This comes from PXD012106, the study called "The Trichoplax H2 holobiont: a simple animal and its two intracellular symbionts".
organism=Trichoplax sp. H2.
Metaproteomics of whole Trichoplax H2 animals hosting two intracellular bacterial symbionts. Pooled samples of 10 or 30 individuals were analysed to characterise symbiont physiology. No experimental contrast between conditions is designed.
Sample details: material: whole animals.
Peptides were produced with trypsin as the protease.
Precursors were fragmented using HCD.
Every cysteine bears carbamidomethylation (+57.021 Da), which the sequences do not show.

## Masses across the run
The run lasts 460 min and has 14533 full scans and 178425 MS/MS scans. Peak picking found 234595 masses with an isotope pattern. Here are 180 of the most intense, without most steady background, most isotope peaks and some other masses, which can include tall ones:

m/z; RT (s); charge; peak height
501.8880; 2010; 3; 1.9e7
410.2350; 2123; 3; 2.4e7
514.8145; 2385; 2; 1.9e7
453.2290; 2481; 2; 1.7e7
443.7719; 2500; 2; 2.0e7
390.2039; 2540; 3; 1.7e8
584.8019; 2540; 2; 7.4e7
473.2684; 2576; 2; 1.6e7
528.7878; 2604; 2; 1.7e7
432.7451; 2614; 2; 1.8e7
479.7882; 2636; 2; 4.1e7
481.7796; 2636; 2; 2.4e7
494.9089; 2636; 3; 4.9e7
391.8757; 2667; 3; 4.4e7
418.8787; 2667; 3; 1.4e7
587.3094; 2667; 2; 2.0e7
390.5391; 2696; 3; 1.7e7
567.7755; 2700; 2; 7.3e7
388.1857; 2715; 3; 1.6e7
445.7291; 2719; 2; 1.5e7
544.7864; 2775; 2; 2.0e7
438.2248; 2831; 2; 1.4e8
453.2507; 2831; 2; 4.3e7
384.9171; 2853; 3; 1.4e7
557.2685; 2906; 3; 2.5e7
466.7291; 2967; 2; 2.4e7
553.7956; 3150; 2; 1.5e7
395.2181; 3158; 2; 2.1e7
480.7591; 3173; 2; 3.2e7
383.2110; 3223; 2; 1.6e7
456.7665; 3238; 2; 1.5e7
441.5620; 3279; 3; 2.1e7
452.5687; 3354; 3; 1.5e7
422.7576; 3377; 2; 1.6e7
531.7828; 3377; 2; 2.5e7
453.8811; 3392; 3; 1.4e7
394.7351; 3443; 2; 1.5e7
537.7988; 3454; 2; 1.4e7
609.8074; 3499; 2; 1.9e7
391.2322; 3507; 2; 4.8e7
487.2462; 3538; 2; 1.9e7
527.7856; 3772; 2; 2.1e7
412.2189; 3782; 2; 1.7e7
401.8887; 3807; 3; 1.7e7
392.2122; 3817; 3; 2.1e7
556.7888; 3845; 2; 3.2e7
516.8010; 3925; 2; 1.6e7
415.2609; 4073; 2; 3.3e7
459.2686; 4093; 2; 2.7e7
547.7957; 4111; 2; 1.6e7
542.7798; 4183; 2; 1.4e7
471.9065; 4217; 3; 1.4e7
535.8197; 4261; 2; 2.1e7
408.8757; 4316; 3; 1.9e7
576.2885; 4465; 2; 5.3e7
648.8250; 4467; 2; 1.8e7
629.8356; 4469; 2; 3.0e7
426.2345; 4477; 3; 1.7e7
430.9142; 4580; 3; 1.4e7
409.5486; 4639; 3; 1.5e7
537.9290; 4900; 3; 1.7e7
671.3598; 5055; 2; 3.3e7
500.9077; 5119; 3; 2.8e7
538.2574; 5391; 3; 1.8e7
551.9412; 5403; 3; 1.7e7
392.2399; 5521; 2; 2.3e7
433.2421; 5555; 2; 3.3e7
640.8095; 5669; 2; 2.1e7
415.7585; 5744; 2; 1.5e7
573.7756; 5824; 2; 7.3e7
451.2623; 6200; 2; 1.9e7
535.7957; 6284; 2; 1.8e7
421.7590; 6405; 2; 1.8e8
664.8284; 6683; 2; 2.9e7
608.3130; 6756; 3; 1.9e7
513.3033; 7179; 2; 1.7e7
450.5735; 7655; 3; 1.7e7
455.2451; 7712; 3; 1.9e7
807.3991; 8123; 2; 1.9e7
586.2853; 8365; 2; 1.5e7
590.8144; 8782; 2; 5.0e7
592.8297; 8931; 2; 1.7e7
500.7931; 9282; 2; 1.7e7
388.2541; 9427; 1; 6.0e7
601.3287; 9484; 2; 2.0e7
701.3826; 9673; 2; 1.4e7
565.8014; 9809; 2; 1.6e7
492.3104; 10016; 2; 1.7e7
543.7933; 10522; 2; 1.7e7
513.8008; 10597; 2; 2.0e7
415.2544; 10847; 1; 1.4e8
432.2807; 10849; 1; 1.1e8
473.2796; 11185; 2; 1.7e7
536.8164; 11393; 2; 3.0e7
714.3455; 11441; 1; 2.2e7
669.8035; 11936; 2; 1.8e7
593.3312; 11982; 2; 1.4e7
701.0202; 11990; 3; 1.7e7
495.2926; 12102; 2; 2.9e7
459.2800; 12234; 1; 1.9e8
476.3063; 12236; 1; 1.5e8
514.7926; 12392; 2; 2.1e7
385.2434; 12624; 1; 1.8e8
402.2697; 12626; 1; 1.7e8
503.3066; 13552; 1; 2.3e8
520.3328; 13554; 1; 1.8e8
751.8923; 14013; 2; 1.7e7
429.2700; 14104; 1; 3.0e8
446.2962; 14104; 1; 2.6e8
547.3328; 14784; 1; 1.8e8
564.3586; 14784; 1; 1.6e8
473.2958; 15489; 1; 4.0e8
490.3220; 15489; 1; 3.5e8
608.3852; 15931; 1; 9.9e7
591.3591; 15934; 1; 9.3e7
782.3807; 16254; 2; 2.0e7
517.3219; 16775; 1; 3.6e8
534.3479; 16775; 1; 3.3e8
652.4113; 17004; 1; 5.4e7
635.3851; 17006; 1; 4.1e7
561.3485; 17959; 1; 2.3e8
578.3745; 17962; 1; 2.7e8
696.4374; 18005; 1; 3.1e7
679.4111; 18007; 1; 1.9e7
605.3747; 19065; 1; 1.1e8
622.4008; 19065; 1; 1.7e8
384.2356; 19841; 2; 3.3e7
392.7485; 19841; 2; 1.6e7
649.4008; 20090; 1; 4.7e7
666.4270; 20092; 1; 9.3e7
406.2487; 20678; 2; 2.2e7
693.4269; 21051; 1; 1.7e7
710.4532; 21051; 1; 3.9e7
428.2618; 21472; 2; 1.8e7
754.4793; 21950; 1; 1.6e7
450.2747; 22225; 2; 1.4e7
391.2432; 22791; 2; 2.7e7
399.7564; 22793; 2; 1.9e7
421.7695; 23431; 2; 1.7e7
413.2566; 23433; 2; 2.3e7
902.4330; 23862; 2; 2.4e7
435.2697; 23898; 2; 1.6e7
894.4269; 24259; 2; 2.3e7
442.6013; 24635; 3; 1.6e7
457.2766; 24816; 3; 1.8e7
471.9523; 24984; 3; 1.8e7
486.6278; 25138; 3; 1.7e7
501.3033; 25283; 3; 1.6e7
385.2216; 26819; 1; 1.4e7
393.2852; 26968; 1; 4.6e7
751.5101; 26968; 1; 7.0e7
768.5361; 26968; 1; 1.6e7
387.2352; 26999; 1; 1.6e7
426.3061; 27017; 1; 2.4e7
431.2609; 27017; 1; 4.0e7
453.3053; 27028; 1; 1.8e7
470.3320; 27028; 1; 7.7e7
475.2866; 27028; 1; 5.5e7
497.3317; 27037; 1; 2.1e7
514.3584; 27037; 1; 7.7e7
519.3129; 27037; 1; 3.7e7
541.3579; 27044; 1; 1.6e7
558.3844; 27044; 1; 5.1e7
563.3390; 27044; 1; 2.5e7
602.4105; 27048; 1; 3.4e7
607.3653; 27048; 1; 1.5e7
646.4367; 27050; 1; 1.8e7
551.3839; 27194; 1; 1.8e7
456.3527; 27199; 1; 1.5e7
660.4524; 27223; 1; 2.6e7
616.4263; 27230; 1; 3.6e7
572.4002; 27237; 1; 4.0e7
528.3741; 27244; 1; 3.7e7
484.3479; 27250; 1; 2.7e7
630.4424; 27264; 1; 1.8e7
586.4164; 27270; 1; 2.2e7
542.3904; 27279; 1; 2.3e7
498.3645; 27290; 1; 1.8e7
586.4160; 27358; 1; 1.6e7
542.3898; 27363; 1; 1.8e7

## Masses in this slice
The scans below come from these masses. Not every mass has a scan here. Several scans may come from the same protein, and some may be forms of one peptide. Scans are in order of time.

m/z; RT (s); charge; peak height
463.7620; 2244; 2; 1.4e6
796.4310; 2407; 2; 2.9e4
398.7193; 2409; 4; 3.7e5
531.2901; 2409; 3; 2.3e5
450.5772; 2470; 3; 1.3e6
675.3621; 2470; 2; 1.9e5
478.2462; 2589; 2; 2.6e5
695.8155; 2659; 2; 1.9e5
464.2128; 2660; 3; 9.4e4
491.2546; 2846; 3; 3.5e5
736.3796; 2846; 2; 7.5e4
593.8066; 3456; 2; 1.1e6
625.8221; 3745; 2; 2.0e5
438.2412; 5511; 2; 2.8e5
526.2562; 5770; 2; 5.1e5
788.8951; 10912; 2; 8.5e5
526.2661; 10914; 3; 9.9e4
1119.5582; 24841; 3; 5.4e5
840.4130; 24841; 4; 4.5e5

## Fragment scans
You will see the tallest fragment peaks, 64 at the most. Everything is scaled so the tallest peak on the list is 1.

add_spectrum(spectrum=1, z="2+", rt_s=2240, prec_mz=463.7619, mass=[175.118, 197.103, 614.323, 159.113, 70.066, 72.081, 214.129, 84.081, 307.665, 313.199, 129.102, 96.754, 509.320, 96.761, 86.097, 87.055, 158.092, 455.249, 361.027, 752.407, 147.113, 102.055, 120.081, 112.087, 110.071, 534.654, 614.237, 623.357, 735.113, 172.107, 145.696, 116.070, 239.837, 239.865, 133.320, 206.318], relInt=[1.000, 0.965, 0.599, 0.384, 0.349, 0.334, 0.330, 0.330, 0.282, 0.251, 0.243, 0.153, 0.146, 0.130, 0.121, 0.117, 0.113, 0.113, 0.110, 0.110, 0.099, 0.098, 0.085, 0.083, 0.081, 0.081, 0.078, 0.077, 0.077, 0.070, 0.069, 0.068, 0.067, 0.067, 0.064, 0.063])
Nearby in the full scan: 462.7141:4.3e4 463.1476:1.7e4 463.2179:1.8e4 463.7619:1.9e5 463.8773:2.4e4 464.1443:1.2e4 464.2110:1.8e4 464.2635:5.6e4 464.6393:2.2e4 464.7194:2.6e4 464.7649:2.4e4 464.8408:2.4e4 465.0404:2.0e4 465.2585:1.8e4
Call: GRVPVNER (fairly high)
Source protein: dihydrolipoyl dehydrogenase (TRIADDRAFT_63944, B3RY02, Trichoplax adhaerens)
Interpreted peaks:
70.066 → imm P
72.081 → imm V
87.055 → imm N
102.055 → imm E
112.087 → imm R-17
158.092 → y1-17
175.118 → y1
197.103 → b2-17
214.129 → b2
307.665 → y5^2
313.199 → b3
455.249 → precursor-17^2
509.320 → b5
614.323 → y5
623.357 → b6
752.407 → b7

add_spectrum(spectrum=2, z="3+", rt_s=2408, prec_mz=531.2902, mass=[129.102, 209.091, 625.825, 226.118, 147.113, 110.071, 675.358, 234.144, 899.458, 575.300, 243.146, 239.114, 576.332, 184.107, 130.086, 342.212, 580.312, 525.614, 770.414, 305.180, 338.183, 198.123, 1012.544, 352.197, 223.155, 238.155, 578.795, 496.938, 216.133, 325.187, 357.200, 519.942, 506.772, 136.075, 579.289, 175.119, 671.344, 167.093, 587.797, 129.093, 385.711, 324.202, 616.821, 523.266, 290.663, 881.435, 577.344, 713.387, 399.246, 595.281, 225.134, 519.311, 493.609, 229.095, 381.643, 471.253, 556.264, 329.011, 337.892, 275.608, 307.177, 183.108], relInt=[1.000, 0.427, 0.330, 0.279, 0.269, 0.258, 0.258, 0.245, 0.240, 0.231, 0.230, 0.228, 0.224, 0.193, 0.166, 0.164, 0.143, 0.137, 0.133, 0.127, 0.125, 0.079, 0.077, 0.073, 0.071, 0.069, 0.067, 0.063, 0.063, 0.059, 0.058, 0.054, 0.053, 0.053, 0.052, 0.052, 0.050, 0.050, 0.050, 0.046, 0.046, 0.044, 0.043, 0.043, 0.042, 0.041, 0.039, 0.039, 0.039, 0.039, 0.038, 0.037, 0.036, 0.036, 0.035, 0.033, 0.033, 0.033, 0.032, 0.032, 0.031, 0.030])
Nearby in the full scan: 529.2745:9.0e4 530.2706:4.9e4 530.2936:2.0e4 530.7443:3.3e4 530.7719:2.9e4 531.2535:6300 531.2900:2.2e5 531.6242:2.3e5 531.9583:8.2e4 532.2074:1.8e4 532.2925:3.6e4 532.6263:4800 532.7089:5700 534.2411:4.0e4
Call: NKVTHIEGHGTIASK (high)
Source protein: dihydrolipoyl dehydrogenase (TRIADDRAFT_63944, B3RY02, Trichoplax adhaerens)
Interpreted peaks:
110.071 → imm H
129.102 → y1-18
130.086 → y1-17
147.113 → y1
216.133 → y2-18
225.134 → b2-18
226.118 → b2-17
234.144 → y2
239.114 → TH internal
243.146 → b2
290.663 → b5^2
305.180 → y3
324.202 → b3-18
325.187 → b3-17
338.183 → VTH internal
342.212 → b3
352.197 → THI internal
357.200 → y7^2
385.711 → y8^2
506.772 → y10^2
519.311 → y5
525.614 → precursor-17^3
575.300 → y11^2
576.332 → y6
578.795 → b11-18^2
579.289 → b11-17^2
580.312 → b5
587.797 → b11^2
616.821 → y12-18^2
625.825 → y12^2
671.344 → b13-17^2
675.358 → y13^2
713.387 → y7
770.414 → y8
881.435 → y9-18
899.458 → y9
1012.544 → y10

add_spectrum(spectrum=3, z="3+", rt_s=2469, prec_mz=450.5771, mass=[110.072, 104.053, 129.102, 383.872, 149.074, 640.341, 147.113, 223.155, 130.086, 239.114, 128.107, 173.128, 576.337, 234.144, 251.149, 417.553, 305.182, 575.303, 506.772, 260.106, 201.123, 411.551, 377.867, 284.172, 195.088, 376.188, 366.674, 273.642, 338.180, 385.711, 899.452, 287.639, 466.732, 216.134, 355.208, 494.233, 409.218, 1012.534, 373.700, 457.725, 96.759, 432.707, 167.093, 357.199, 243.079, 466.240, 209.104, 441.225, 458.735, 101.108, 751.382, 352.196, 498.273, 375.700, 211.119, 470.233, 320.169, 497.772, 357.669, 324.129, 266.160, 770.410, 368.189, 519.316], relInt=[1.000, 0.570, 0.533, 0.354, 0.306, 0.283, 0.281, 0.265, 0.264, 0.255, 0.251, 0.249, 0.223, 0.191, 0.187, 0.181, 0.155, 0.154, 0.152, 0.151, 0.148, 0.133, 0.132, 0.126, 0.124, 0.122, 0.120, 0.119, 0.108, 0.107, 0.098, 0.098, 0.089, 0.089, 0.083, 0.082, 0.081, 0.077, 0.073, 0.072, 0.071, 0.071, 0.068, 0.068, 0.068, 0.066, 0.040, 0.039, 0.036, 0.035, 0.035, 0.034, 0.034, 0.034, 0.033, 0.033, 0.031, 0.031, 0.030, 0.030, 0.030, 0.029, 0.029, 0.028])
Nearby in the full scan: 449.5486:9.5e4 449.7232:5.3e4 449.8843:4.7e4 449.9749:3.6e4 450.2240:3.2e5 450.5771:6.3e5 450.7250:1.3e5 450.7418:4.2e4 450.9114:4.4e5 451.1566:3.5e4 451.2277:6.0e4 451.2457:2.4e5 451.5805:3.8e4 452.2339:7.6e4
Compared with scan 2, the neutral mass is about 242.14 Da lighter. Recurring here: scan 2's y6, y7^2, y8, y8^2, y9, y10, y10^2 and y11^2. Moved by the same mass, divided by the ion's charge: that scan's b5 to 338.180 (b3 here), b11^2 to 466.732 (b9^2 here).
Call: VTHIEGHGTIASK (high)
Source protein: dihydrolipoyl dehydrogenase (TRIADDRAFT_63944, B3RY02, Trichoplax adhaerens)
Interpreted peaks:
101.108 → imm K
110.072 → imm H
129.102 → y1-18
130.086 → y1-17
147.113 → y1
167.093 → GH-28 internal
173.128 → a2
195.088 → GH internal
201.123 → b2
211.119 → TH-28 internal
216.134 → y2-18
223.155 → HI-28 internal
234.144 → y2
239.114 → TH internal
251.149 → HI internal
305.182 → y3
320.169 → b3-18
324.129 → EGH internal
338.180 → b3
352.196 → THI internal
357.199 → y7^2
383.872 → y11^3
385.711 → y8^2
409.218 → HGTI internal
417.553 → y12^3
441.225 → y9-18^2
457.725 → b9-18^2
466.732 → b9^2
497.772 → y10-18^2
498.273 → y10-18^2 13C
506.772 → y10^2
519.316 → y5
575.303 → y11^2
576.337 → y6
770.410 → y8
899.452 → y9
1012.534 → y10

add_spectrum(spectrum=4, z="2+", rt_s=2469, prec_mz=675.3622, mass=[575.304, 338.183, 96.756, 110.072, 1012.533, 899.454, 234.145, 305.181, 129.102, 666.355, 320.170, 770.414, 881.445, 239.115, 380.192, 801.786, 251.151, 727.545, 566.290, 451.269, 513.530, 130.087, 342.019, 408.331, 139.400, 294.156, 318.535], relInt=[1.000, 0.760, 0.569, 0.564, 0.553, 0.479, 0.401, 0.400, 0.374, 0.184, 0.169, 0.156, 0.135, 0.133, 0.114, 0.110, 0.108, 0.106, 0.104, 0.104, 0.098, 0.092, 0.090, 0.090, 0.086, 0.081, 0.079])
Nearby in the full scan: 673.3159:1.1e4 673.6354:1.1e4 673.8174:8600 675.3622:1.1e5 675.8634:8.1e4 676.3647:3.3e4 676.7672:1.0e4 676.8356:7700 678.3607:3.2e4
Same neutral mass as scan 3, in a different charge state and at about the same time. Recurring here: scan 3's b3, y2, y3, y8, y9, y10 and y11^2.
Call: VTHIEGHGTIASK (high)
Source protein: dihydrolipoyl dehydrogenase (TRIADDRAFT_63944, B3RY02, Trichoplax adhaerens)
Interpreted peaks:
110.072 → imm H
129.102 → y1-18
130.087 → y1-17
234.145 → y2
239.115 → TH internal
251.151 → HI internal
305.181 → y3
320.170 → b3-18
338.183 → b3
380.192 → HIE internal
451.269 → b4
575.304 → y11^2
666.355 → precursor-18^2
770.414 → y8
881.445 → y9-18
899.454 → y9
1012.533 → y10

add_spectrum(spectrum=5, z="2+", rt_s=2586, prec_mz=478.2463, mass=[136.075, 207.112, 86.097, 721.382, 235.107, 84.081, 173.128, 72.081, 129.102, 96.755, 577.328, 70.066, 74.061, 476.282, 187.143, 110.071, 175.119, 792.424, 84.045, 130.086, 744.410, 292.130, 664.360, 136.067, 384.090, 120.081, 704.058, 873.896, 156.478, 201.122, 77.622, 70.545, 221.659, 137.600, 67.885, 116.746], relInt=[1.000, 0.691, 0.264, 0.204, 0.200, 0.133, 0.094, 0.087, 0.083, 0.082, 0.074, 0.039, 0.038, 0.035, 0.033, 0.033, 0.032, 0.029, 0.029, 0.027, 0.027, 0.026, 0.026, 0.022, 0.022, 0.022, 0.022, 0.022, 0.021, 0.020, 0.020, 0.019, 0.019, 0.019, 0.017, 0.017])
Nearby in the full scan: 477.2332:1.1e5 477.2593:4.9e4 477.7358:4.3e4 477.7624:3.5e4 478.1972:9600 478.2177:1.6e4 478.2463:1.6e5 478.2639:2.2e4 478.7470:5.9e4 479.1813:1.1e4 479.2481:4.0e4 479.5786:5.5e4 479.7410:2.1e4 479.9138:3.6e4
Call: YAGSTTVTR (high)
Source protein: Proteasome inhibitor PI31 subunit (TRIADDRAFT_58401, B3S203, Trichoplax adhaerens)
Interpreted peaks:
72.081 → imm V
74.061 → imm T
136.075 → imm Y
173.128 → TV-28 internal
175.119 → y1
201.122 → TV internal
207.112 → a2
235.107 → b2
292.130 → b3
476.282 → y4
577.328 → y5
664.360 → y6
721.382 → y7
792.424 → y8

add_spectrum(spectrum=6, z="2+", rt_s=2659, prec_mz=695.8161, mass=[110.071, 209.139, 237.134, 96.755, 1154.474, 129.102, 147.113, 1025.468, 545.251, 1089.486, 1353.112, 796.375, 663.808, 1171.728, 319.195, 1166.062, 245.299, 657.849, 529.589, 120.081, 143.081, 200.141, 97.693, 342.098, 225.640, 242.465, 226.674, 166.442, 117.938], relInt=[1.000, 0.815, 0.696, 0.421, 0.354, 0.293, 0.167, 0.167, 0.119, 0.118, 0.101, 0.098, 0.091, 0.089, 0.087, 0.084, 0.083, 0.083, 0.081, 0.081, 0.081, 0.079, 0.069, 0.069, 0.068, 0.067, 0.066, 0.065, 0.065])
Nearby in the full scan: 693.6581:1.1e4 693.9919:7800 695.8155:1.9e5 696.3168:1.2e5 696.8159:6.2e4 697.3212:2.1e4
Call: HVENDQDFSTAK (fairly high)
Source protein: Proteasome inhibitor PI31 subunit (TRIADDRAFT_58401, B3S203, Trichoplax adhaerens)
Interpreted peaks:
110.071 → imm H
120.081 → imm F
129.102 → y1-18
147.113 → y1
209.139 → a2
237.134 → b2
319.195 → y3
796.375 → y7
1025.468 → y9
1154.474 → y10

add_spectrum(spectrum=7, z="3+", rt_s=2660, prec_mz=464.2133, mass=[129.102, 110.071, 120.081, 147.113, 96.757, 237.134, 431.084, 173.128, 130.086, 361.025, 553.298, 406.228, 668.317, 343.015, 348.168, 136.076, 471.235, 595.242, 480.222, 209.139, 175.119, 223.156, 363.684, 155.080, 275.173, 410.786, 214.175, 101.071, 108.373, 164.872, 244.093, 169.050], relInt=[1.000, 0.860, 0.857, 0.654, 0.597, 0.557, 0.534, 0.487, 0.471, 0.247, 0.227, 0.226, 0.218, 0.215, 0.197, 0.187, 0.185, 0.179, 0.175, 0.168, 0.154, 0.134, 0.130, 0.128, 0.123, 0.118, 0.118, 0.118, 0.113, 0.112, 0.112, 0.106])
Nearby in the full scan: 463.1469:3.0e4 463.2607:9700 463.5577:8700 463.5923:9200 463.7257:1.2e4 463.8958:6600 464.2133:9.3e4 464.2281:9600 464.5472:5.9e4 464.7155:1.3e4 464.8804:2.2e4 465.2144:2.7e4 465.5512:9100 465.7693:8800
Call: HVENDQDFSTAK (high)
Source protein: Proteasome inhibitor PI31 subunit (TRIADDRAFT_58401, B3S203, Trichoplax adhaerens)
Interpreted peaks:
101.071 → imm Q
110.071 → imm H
120.081 → imm F
129.102 → y1-18
130.086 → y1-17
147.113 → y1
209.139 → a2
237.134 → b2
244.093 → EN internal
348.168 → b3-18
406.228 → y4
480.222 → b4
553.298 → y5
595.242 → b5
668.317 → y6

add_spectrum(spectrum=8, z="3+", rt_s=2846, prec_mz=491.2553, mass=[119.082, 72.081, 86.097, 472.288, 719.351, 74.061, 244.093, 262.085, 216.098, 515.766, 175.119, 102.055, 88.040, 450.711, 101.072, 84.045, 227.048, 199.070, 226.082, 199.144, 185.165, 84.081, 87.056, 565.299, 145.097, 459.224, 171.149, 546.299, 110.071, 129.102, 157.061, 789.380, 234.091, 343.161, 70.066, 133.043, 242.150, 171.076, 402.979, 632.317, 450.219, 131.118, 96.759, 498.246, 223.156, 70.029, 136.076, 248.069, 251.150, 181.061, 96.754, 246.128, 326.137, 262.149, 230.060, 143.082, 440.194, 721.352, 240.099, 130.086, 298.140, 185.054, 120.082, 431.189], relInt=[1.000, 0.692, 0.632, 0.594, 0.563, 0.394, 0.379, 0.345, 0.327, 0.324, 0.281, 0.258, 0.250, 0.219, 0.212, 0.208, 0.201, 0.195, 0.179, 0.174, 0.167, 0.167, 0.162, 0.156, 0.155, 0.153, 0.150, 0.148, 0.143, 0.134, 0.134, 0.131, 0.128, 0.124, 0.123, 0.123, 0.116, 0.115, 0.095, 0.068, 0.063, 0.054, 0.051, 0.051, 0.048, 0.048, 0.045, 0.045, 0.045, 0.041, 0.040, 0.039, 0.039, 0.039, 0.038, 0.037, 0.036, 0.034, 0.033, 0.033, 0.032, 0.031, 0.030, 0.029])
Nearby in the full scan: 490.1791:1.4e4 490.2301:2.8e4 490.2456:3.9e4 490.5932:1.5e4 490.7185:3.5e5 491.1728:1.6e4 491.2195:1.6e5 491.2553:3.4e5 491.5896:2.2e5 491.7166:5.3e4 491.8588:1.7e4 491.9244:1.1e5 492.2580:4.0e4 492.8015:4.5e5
Call: NEVVIQNEGGKER (high)
Source protein: dihydrolipoyl dehydrogenase (TRIADDRAFT_63944, B3RY02, Trichoplax adhaerens)
Interpreted peaks:
72.081 → imm V
84.045 → imm E-18
84.081 → imm K-17
86.097 → imm L/I
87.056 → a1
101.072 → imm Q
102.055 → imm E
175.119 → y1
216.098 → a2
226.082 → b2-18
244.093 → b2
326.137 → b3-17
343.161 → b3
450.219 → y8-18^2
450.711 → y8-17^2
459.224 → y8^2
515.766 → y9^2
546.299 → y5
565.299 → y10^2
789.380 → y7

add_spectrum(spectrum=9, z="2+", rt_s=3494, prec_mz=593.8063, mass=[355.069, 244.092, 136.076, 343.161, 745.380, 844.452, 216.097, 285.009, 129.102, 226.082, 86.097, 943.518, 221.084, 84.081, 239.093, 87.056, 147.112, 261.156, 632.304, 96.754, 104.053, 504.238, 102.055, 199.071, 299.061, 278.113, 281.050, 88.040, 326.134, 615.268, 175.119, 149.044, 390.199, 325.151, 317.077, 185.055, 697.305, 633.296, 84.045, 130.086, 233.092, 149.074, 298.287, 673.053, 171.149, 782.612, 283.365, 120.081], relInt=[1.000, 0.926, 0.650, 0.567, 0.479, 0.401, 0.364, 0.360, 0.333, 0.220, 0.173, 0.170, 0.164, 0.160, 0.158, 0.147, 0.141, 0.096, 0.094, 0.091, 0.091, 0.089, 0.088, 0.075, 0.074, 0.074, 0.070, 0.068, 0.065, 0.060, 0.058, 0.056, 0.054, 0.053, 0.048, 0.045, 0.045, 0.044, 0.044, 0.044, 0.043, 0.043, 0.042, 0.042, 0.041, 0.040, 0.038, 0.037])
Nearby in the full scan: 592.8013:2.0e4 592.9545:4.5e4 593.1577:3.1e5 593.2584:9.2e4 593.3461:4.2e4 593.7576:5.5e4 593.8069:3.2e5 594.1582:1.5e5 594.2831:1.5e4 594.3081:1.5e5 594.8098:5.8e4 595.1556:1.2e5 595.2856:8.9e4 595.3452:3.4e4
Against scan 8, the neutral mass is about 285.15 Da lighter. Recurring here: that scan's b2 and b3. Moved by the same mass: that scan's y5 to 261.156 (y3 here), y7 to 504.238 (y5 here).
Call: NEVVIQNEGGK (high)
Source protein: dihydrolipoyl dehydrogenase (TRIADDRAFT_63944, B3RY02, Trichoplax adhaerens)
Interpreted peaks:
84.045 → imm E-18
84.081 → imm K-17
86.097 → imm L/I
87.056 → a1
102.055 → imm E
129.102 → y1-18
130.086 → y1-17
147.112 → y1
216.097 → a2
226.082 → b2-18
244.092 → b2
261.156 → y3
325.151 → b3-18
326.134 → b3-17
343.161 → b3
390.199 → y4
504.238 → y5
615.268 → y6-17
632.304 → y6
745.380 → y7
844.452 → y8
943.518 → y9

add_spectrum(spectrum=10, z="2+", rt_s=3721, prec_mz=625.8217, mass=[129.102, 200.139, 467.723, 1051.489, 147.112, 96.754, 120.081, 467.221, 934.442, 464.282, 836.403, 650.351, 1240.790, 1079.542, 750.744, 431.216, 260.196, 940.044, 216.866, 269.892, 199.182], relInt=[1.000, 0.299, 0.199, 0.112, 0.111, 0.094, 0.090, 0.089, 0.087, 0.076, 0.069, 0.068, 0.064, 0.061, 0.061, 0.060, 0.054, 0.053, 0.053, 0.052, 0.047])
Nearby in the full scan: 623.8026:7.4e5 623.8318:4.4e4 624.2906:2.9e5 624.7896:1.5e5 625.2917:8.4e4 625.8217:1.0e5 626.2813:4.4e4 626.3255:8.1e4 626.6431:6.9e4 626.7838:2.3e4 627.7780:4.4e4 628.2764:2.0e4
Call: AKTNADADGFIK (high)
Source protein: dihydrolipoyl dehydrogenase (TRIADDRAFT_63944, B3RY02, Trichoplax adhaerens)
Interpreted peaks:
120.081 → imm F
129.102 → y1-18
147.112 → y1
200.139 → b2
260.196 → y2
464.282 → y4
467.221 → y9-17^2
650.351 → y6
836.403 → y8
1051.489 → y10

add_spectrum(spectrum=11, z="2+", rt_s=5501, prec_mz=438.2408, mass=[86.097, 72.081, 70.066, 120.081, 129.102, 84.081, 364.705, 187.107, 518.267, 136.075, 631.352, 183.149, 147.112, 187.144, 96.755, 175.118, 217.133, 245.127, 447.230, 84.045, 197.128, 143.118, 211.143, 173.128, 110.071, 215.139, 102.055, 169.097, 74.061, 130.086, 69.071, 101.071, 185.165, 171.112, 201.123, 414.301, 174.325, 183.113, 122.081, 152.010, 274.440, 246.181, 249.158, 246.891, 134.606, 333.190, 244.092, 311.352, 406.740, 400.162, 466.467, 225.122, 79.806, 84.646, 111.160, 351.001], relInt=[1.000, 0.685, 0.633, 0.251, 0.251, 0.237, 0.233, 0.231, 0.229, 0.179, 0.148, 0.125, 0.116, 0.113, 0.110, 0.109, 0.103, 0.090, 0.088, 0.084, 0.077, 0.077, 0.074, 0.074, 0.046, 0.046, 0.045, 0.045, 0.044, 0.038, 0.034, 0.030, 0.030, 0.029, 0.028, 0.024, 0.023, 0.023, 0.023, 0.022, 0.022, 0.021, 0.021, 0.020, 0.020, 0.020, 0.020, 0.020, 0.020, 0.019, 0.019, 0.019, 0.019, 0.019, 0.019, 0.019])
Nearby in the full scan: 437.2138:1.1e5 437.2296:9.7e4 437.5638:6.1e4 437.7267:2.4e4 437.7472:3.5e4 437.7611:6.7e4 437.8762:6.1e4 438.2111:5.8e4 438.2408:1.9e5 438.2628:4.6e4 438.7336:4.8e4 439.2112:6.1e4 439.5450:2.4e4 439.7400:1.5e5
Call: FPLAANSR (high)
Source protein: dihydrolipoyl dehydrogenase (TRIADDRAFT_63944, B3RY02, Trichoplax adhaerens)
Interpreted peaks:
70.066 → imm P
86.097 → imm L/I
120.081 → imm F
175.118 → y1
183.149 → PL-28 internal
211.143 → PL internal
217.133 → a2
245.127 → b2
364.705 → y7^2
447.230 → y4
518.267 → y5
631.352 → y6

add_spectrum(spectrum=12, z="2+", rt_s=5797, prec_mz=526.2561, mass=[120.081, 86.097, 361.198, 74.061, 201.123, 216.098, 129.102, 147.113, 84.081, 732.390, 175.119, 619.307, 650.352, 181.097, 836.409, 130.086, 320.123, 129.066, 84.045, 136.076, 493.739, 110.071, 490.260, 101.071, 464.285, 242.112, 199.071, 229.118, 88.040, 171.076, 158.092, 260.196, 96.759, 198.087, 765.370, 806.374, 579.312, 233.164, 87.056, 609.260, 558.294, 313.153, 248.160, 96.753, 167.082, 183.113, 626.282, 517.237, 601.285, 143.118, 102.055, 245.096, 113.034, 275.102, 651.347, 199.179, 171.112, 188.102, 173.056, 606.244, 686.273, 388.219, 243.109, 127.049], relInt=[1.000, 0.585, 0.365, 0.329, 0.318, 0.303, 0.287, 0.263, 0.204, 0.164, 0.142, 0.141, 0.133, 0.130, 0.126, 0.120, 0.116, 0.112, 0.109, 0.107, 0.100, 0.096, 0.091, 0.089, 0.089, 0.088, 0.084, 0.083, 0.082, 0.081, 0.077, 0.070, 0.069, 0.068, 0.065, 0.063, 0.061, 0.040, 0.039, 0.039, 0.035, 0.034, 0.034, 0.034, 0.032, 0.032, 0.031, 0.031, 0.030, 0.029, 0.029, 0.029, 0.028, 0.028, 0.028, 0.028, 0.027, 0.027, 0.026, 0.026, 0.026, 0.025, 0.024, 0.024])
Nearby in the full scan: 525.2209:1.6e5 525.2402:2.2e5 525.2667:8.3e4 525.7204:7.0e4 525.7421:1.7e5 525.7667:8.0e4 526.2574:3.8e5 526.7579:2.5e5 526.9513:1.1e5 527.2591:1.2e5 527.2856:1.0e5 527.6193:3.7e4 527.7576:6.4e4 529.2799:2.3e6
Compared with scan 10, this peptide measures about 199.13 Da lighter. Recurring here: scan 10's y1, y2, y4, y6 and y8.
Call: TNADADGFIK (high)
Source protein: dihydrolipoyl dehydrogenase (TRIADDRAFT_63944, B3RY02, Trichoplax adhaerens)
Interpreted peaks:
74.061 → a1
84.081 → imm K-17
86.097 → imm L/I
87.056 → imm N
88.040 → imm D
120.081 → imm F
129.102 → y1-18
130.086 → y1-17
147.113 → y1
173.056 → DG internal
188.102 → a2
198.087 → b2-18
199.071 → b2-17
216.098 → b2
260.196 → y2
320.123 → DGF internal
464.285 → y4
579.312 → y5
650.352 → y6
765.370 → y7
836.409 → y8

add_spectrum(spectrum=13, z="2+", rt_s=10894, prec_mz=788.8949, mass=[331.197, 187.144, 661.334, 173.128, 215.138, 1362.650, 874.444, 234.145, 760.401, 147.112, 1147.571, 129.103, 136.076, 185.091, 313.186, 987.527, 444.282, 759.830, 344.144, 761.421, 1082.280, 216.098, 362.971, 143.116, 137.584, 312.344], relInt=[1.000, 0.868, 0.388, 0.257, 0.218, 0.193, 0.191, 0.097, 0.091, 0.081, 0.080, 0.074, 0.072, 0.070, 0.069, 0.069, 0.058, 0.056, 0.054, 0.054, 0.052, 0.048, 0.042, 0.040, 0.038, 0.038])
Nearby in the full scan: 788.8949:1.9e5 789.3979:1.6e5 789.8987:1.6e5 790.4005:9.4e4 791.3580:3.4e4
Call: TLGGTCLNVGCIPSK (high)
Source protein: dihydrolipoyl dehydrogenase (TRIADDRAFT_63944, B3RY02, Trichoplax adhaerens)
Interpreted peaks:
129.103 → y1-18
147.112 → y1
185.091 → PS internal
187.144 → a2
215.138 → b2
216.098 → GGT internal
234.145 → y2
313.186 → y3-18
331.197 → y3
444.282 → y4
661.334 → y6
760.401 → y7
874.444 → y8
987.527 → y9
1362.650 → y13

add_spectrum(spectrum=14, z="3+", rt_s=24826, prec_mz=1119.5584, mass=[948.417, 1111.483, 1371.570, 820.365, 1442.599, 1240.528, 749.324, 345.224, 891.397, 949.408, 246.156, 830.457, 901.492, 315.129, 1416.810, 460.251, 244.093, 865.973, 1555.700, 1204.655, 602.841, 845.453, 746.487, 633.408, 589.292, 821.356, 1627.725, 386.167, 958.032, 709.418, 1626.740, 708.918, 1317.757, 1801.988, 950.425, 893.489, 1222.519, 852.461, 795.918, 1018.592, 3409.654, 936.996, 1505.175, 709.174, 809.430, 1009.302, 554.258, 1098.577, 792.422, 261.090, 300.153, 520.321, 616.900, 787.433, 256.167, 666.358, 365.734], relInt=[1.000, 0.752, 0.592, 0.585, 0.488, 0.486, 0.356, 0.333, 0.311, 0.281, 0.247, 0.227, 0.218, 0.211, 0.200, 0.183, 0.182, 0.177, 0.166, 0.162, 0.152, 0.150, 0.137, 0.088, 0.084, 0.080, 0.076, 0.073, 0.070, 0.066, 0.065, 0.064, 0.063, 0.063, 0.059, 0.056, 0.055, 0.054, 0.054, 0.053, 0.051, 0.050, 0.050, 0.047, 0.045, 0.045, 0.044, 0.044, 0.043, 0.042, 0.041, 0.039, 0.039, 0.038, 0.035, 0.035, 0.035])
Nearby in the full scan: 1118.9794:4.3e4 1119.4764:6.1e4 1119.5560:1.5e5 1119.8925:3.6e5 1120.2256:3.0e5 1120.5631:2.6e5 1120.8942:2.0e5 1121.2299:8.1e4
Call: ILGVHLLGSGAGELVNEAALAMEYGAACEDVAR (high)
Source protein: dihydrolipoyl dehydrogenase (TRIADDRAFT_63944, B3RY02, Trichoplax adhaerens)
Interpreted peaks:
244.093 → NE internal
246.156 → y2
256.167 → AAL internal
261.090 → ME internal
300.153 → GEL internal
315.129 → NEA internal
345.224 → y3
386.167 → NEAA internal
460.251 → y4
520.321 → b5
589.292 → y5
602.841 → b13^2
633.408 → b6
708.918 → b15^2
709.418 → b15^2 13C
746.487 → b7
749.324 → y6
820.365 → y7
830.457 → b17^2
865.973 → b18^2
891.397 → y8
901.492 → b19^2
948.417 → y9
958.032 → b20^2
1018.592 → b11
1111.483 → y10
1204.655 → b13
1222.519 → y11-18
1240.528 → y11
1317.757 → b14
1371.570 → y12
1416.810 → b15
1442.599 → y13
1555.700 → y14
1626.740 → y15
1801.988 → b19

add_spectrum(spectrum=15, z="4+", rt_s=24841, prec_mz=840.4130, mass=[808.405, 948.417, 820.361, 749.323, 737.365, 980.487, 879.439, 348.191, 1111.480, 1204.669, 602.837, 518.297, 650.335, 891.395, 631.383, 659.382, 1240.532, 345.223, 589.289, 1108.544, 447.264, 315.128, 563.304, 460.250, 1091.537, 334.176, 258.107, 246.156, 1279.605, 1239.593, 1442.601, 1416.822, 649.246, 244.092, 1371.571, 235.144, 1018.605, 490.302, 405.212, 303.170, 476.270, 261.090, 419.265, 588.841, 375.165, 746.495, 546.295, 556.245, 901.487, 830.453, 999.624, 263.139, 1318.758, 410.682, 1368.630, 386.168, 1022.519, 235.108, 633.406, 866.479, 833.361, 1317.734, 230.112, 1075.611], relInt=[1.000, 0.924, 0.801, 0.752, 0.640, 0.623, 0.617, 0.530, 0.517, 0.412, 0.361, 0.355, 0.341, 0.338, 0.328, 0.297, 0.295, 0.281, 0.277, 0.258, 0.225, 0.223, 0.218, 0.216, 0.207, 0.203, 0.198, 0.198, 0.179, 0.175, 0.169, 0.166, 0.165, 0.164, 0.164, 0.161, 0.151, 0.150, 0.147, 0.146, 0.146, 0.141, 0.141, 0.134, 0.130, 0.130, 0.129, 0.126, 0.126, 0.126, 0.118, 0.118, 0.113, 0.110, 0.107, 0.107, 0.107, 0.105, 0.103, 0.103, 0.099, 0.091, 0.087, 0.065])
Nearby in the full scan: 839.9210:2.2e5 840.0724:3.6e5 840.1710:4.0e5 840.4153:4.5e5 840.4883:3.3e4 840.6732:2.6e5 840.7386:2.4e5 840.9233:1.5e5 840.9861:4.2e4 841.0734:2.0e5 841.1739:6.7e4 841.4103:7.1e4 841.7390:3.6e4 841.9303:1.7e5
Call: ILGVHLLGSGAGELVNEAALAMEYGAACEDVAR at M+2 (medium); ILGVHLLGSGAGELVN(deam)EAALAMEYGAACEDVAR at M+1 (very low)
Source protein: dihydrolipoyl dehydrogenase (TRIADDRAFT_63944, B3RY02, Trichoplax adhaerens)
Interpreted peaks for the first candidate:
244.092 → NE internal
246.156 → y2
258.107 → AGE internal
261.090 → ME internal
315.128 → NEA internal
345.223 → y3
375.165 → y6^2
386.168 → NEAA internal
410.682 → y7^2
460.250 → y4
556.245 → y10^2
589.289 → y5
602.837 → b13^2
633.406 → b6
659.382 → b14^2
746.495 → b7
749.323 → y6
820.361 → y7
830.453 → b17^2
891.395 → y8
901.487 → b19^2
948.417 → y9
1018.605 → b11
1075.611 → b12
1111.480 → y10
1204.669 → b13
1240.532 → y11
1317.734 → b14
1371.571 → y12
1416.822 → b15
1442.601 → y13

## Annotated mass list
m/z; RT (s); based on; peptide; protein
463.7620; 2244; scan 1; GRVPVNER; dihydrolipoyl dehydrogenase (B3RY02)
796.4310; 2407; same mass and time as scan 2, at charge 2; NKVTHIEGHGTIASK; dihydrolipoyl dehydrogenase (B3RY02)
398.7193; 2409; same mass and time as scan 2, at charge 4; NKVTHIEGHGTIASK; dihydrolipoyl dehydrogenase (B3RY02)
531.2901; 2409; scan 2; NKVTHIEGHGTIASK; dihydrolipoyl dehydrogenase (B3RY02)
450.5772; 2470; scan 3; VTHIEGHGTIASK; dihydrolipoyl dehydrogenase (B3RY02)
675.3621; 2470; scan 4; VTHIEGHGTIASK; dihydrolipoyl dehydrogenase (B3RY02)
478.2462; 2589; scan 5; YAGSTTVTR; Proteasome inhibitor PI31 subunit (B3S203)
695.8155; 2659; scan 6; HVENDQDFSTAK; Proteasome inhibitor PI31 subunit (B3S203)
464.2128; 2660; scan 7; HVENDQDFSTAK; Proteasome inhibitor PI31 subunit (B3S203)
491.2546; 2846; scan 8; NEVVIQNEGGKER; dihydrolipoyl dehydrogenase (B3RY02)
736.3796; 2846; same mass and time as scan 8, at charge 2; NEVVIQNEGGKER; dihydrolipoyl dehydrogenase (B3RY02)
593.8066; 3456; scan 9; NEVVIQNEGGK; dihydrolipoyl dehydrogenase (B3RY02)
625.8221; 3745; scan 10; AKTNADADGFIK; dihydrolipoyl dehydrogenase (B3RY02)
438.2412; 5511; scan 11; FPLAANSR; dihydrolipoyl dehydrogenase (B3RY02)
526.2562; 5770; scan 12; TNADADGFIK; dihydrolipoyl dehydrogenase (B3RY02)
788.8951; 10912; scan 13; TLGGTCLNVGCIPSK; dihydrolipoyl dehydrogenase (B3RY02)
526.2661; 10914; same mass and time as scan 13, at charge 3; TLGGTCLNVGCIPSK; dihydrolipoyl dehydrogenase (B3RY02)
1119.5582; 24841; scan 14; ILGVHLLGSGAGELVNEAALAMEYGAACEDVAR; dihydrolipoyl dehydrogenase (B3RY02)
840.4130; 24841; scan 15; ILGVHLLGSGAGELVNEAALAMEYGAACEDVAR at M+2 (uncertain); dihydrolipoyl dehydrogenase (B3RY02)

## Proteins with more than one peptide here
- Scans 1, 2, 3, 4, 8, 9, 10, 11, 12, 13, 14 and 15: 10 peptides of dihydrolipoyl dehydrogenase (TRIADDRAFT_63944, B3RY02, Trichoplax adhaerens). These scans cover residues 71-85, 141-168, 275-282, 361-380 and 390-422 of its 449 residues.
- Scans 5, 6 and 7: 2 peptides of Proteasome inhibitor PI31 subunit (TRIADDRAFT_58401, B3S203, Trichoplax adhaerens). These scans cover residues 111-122 and 160-168 of its 296 residues.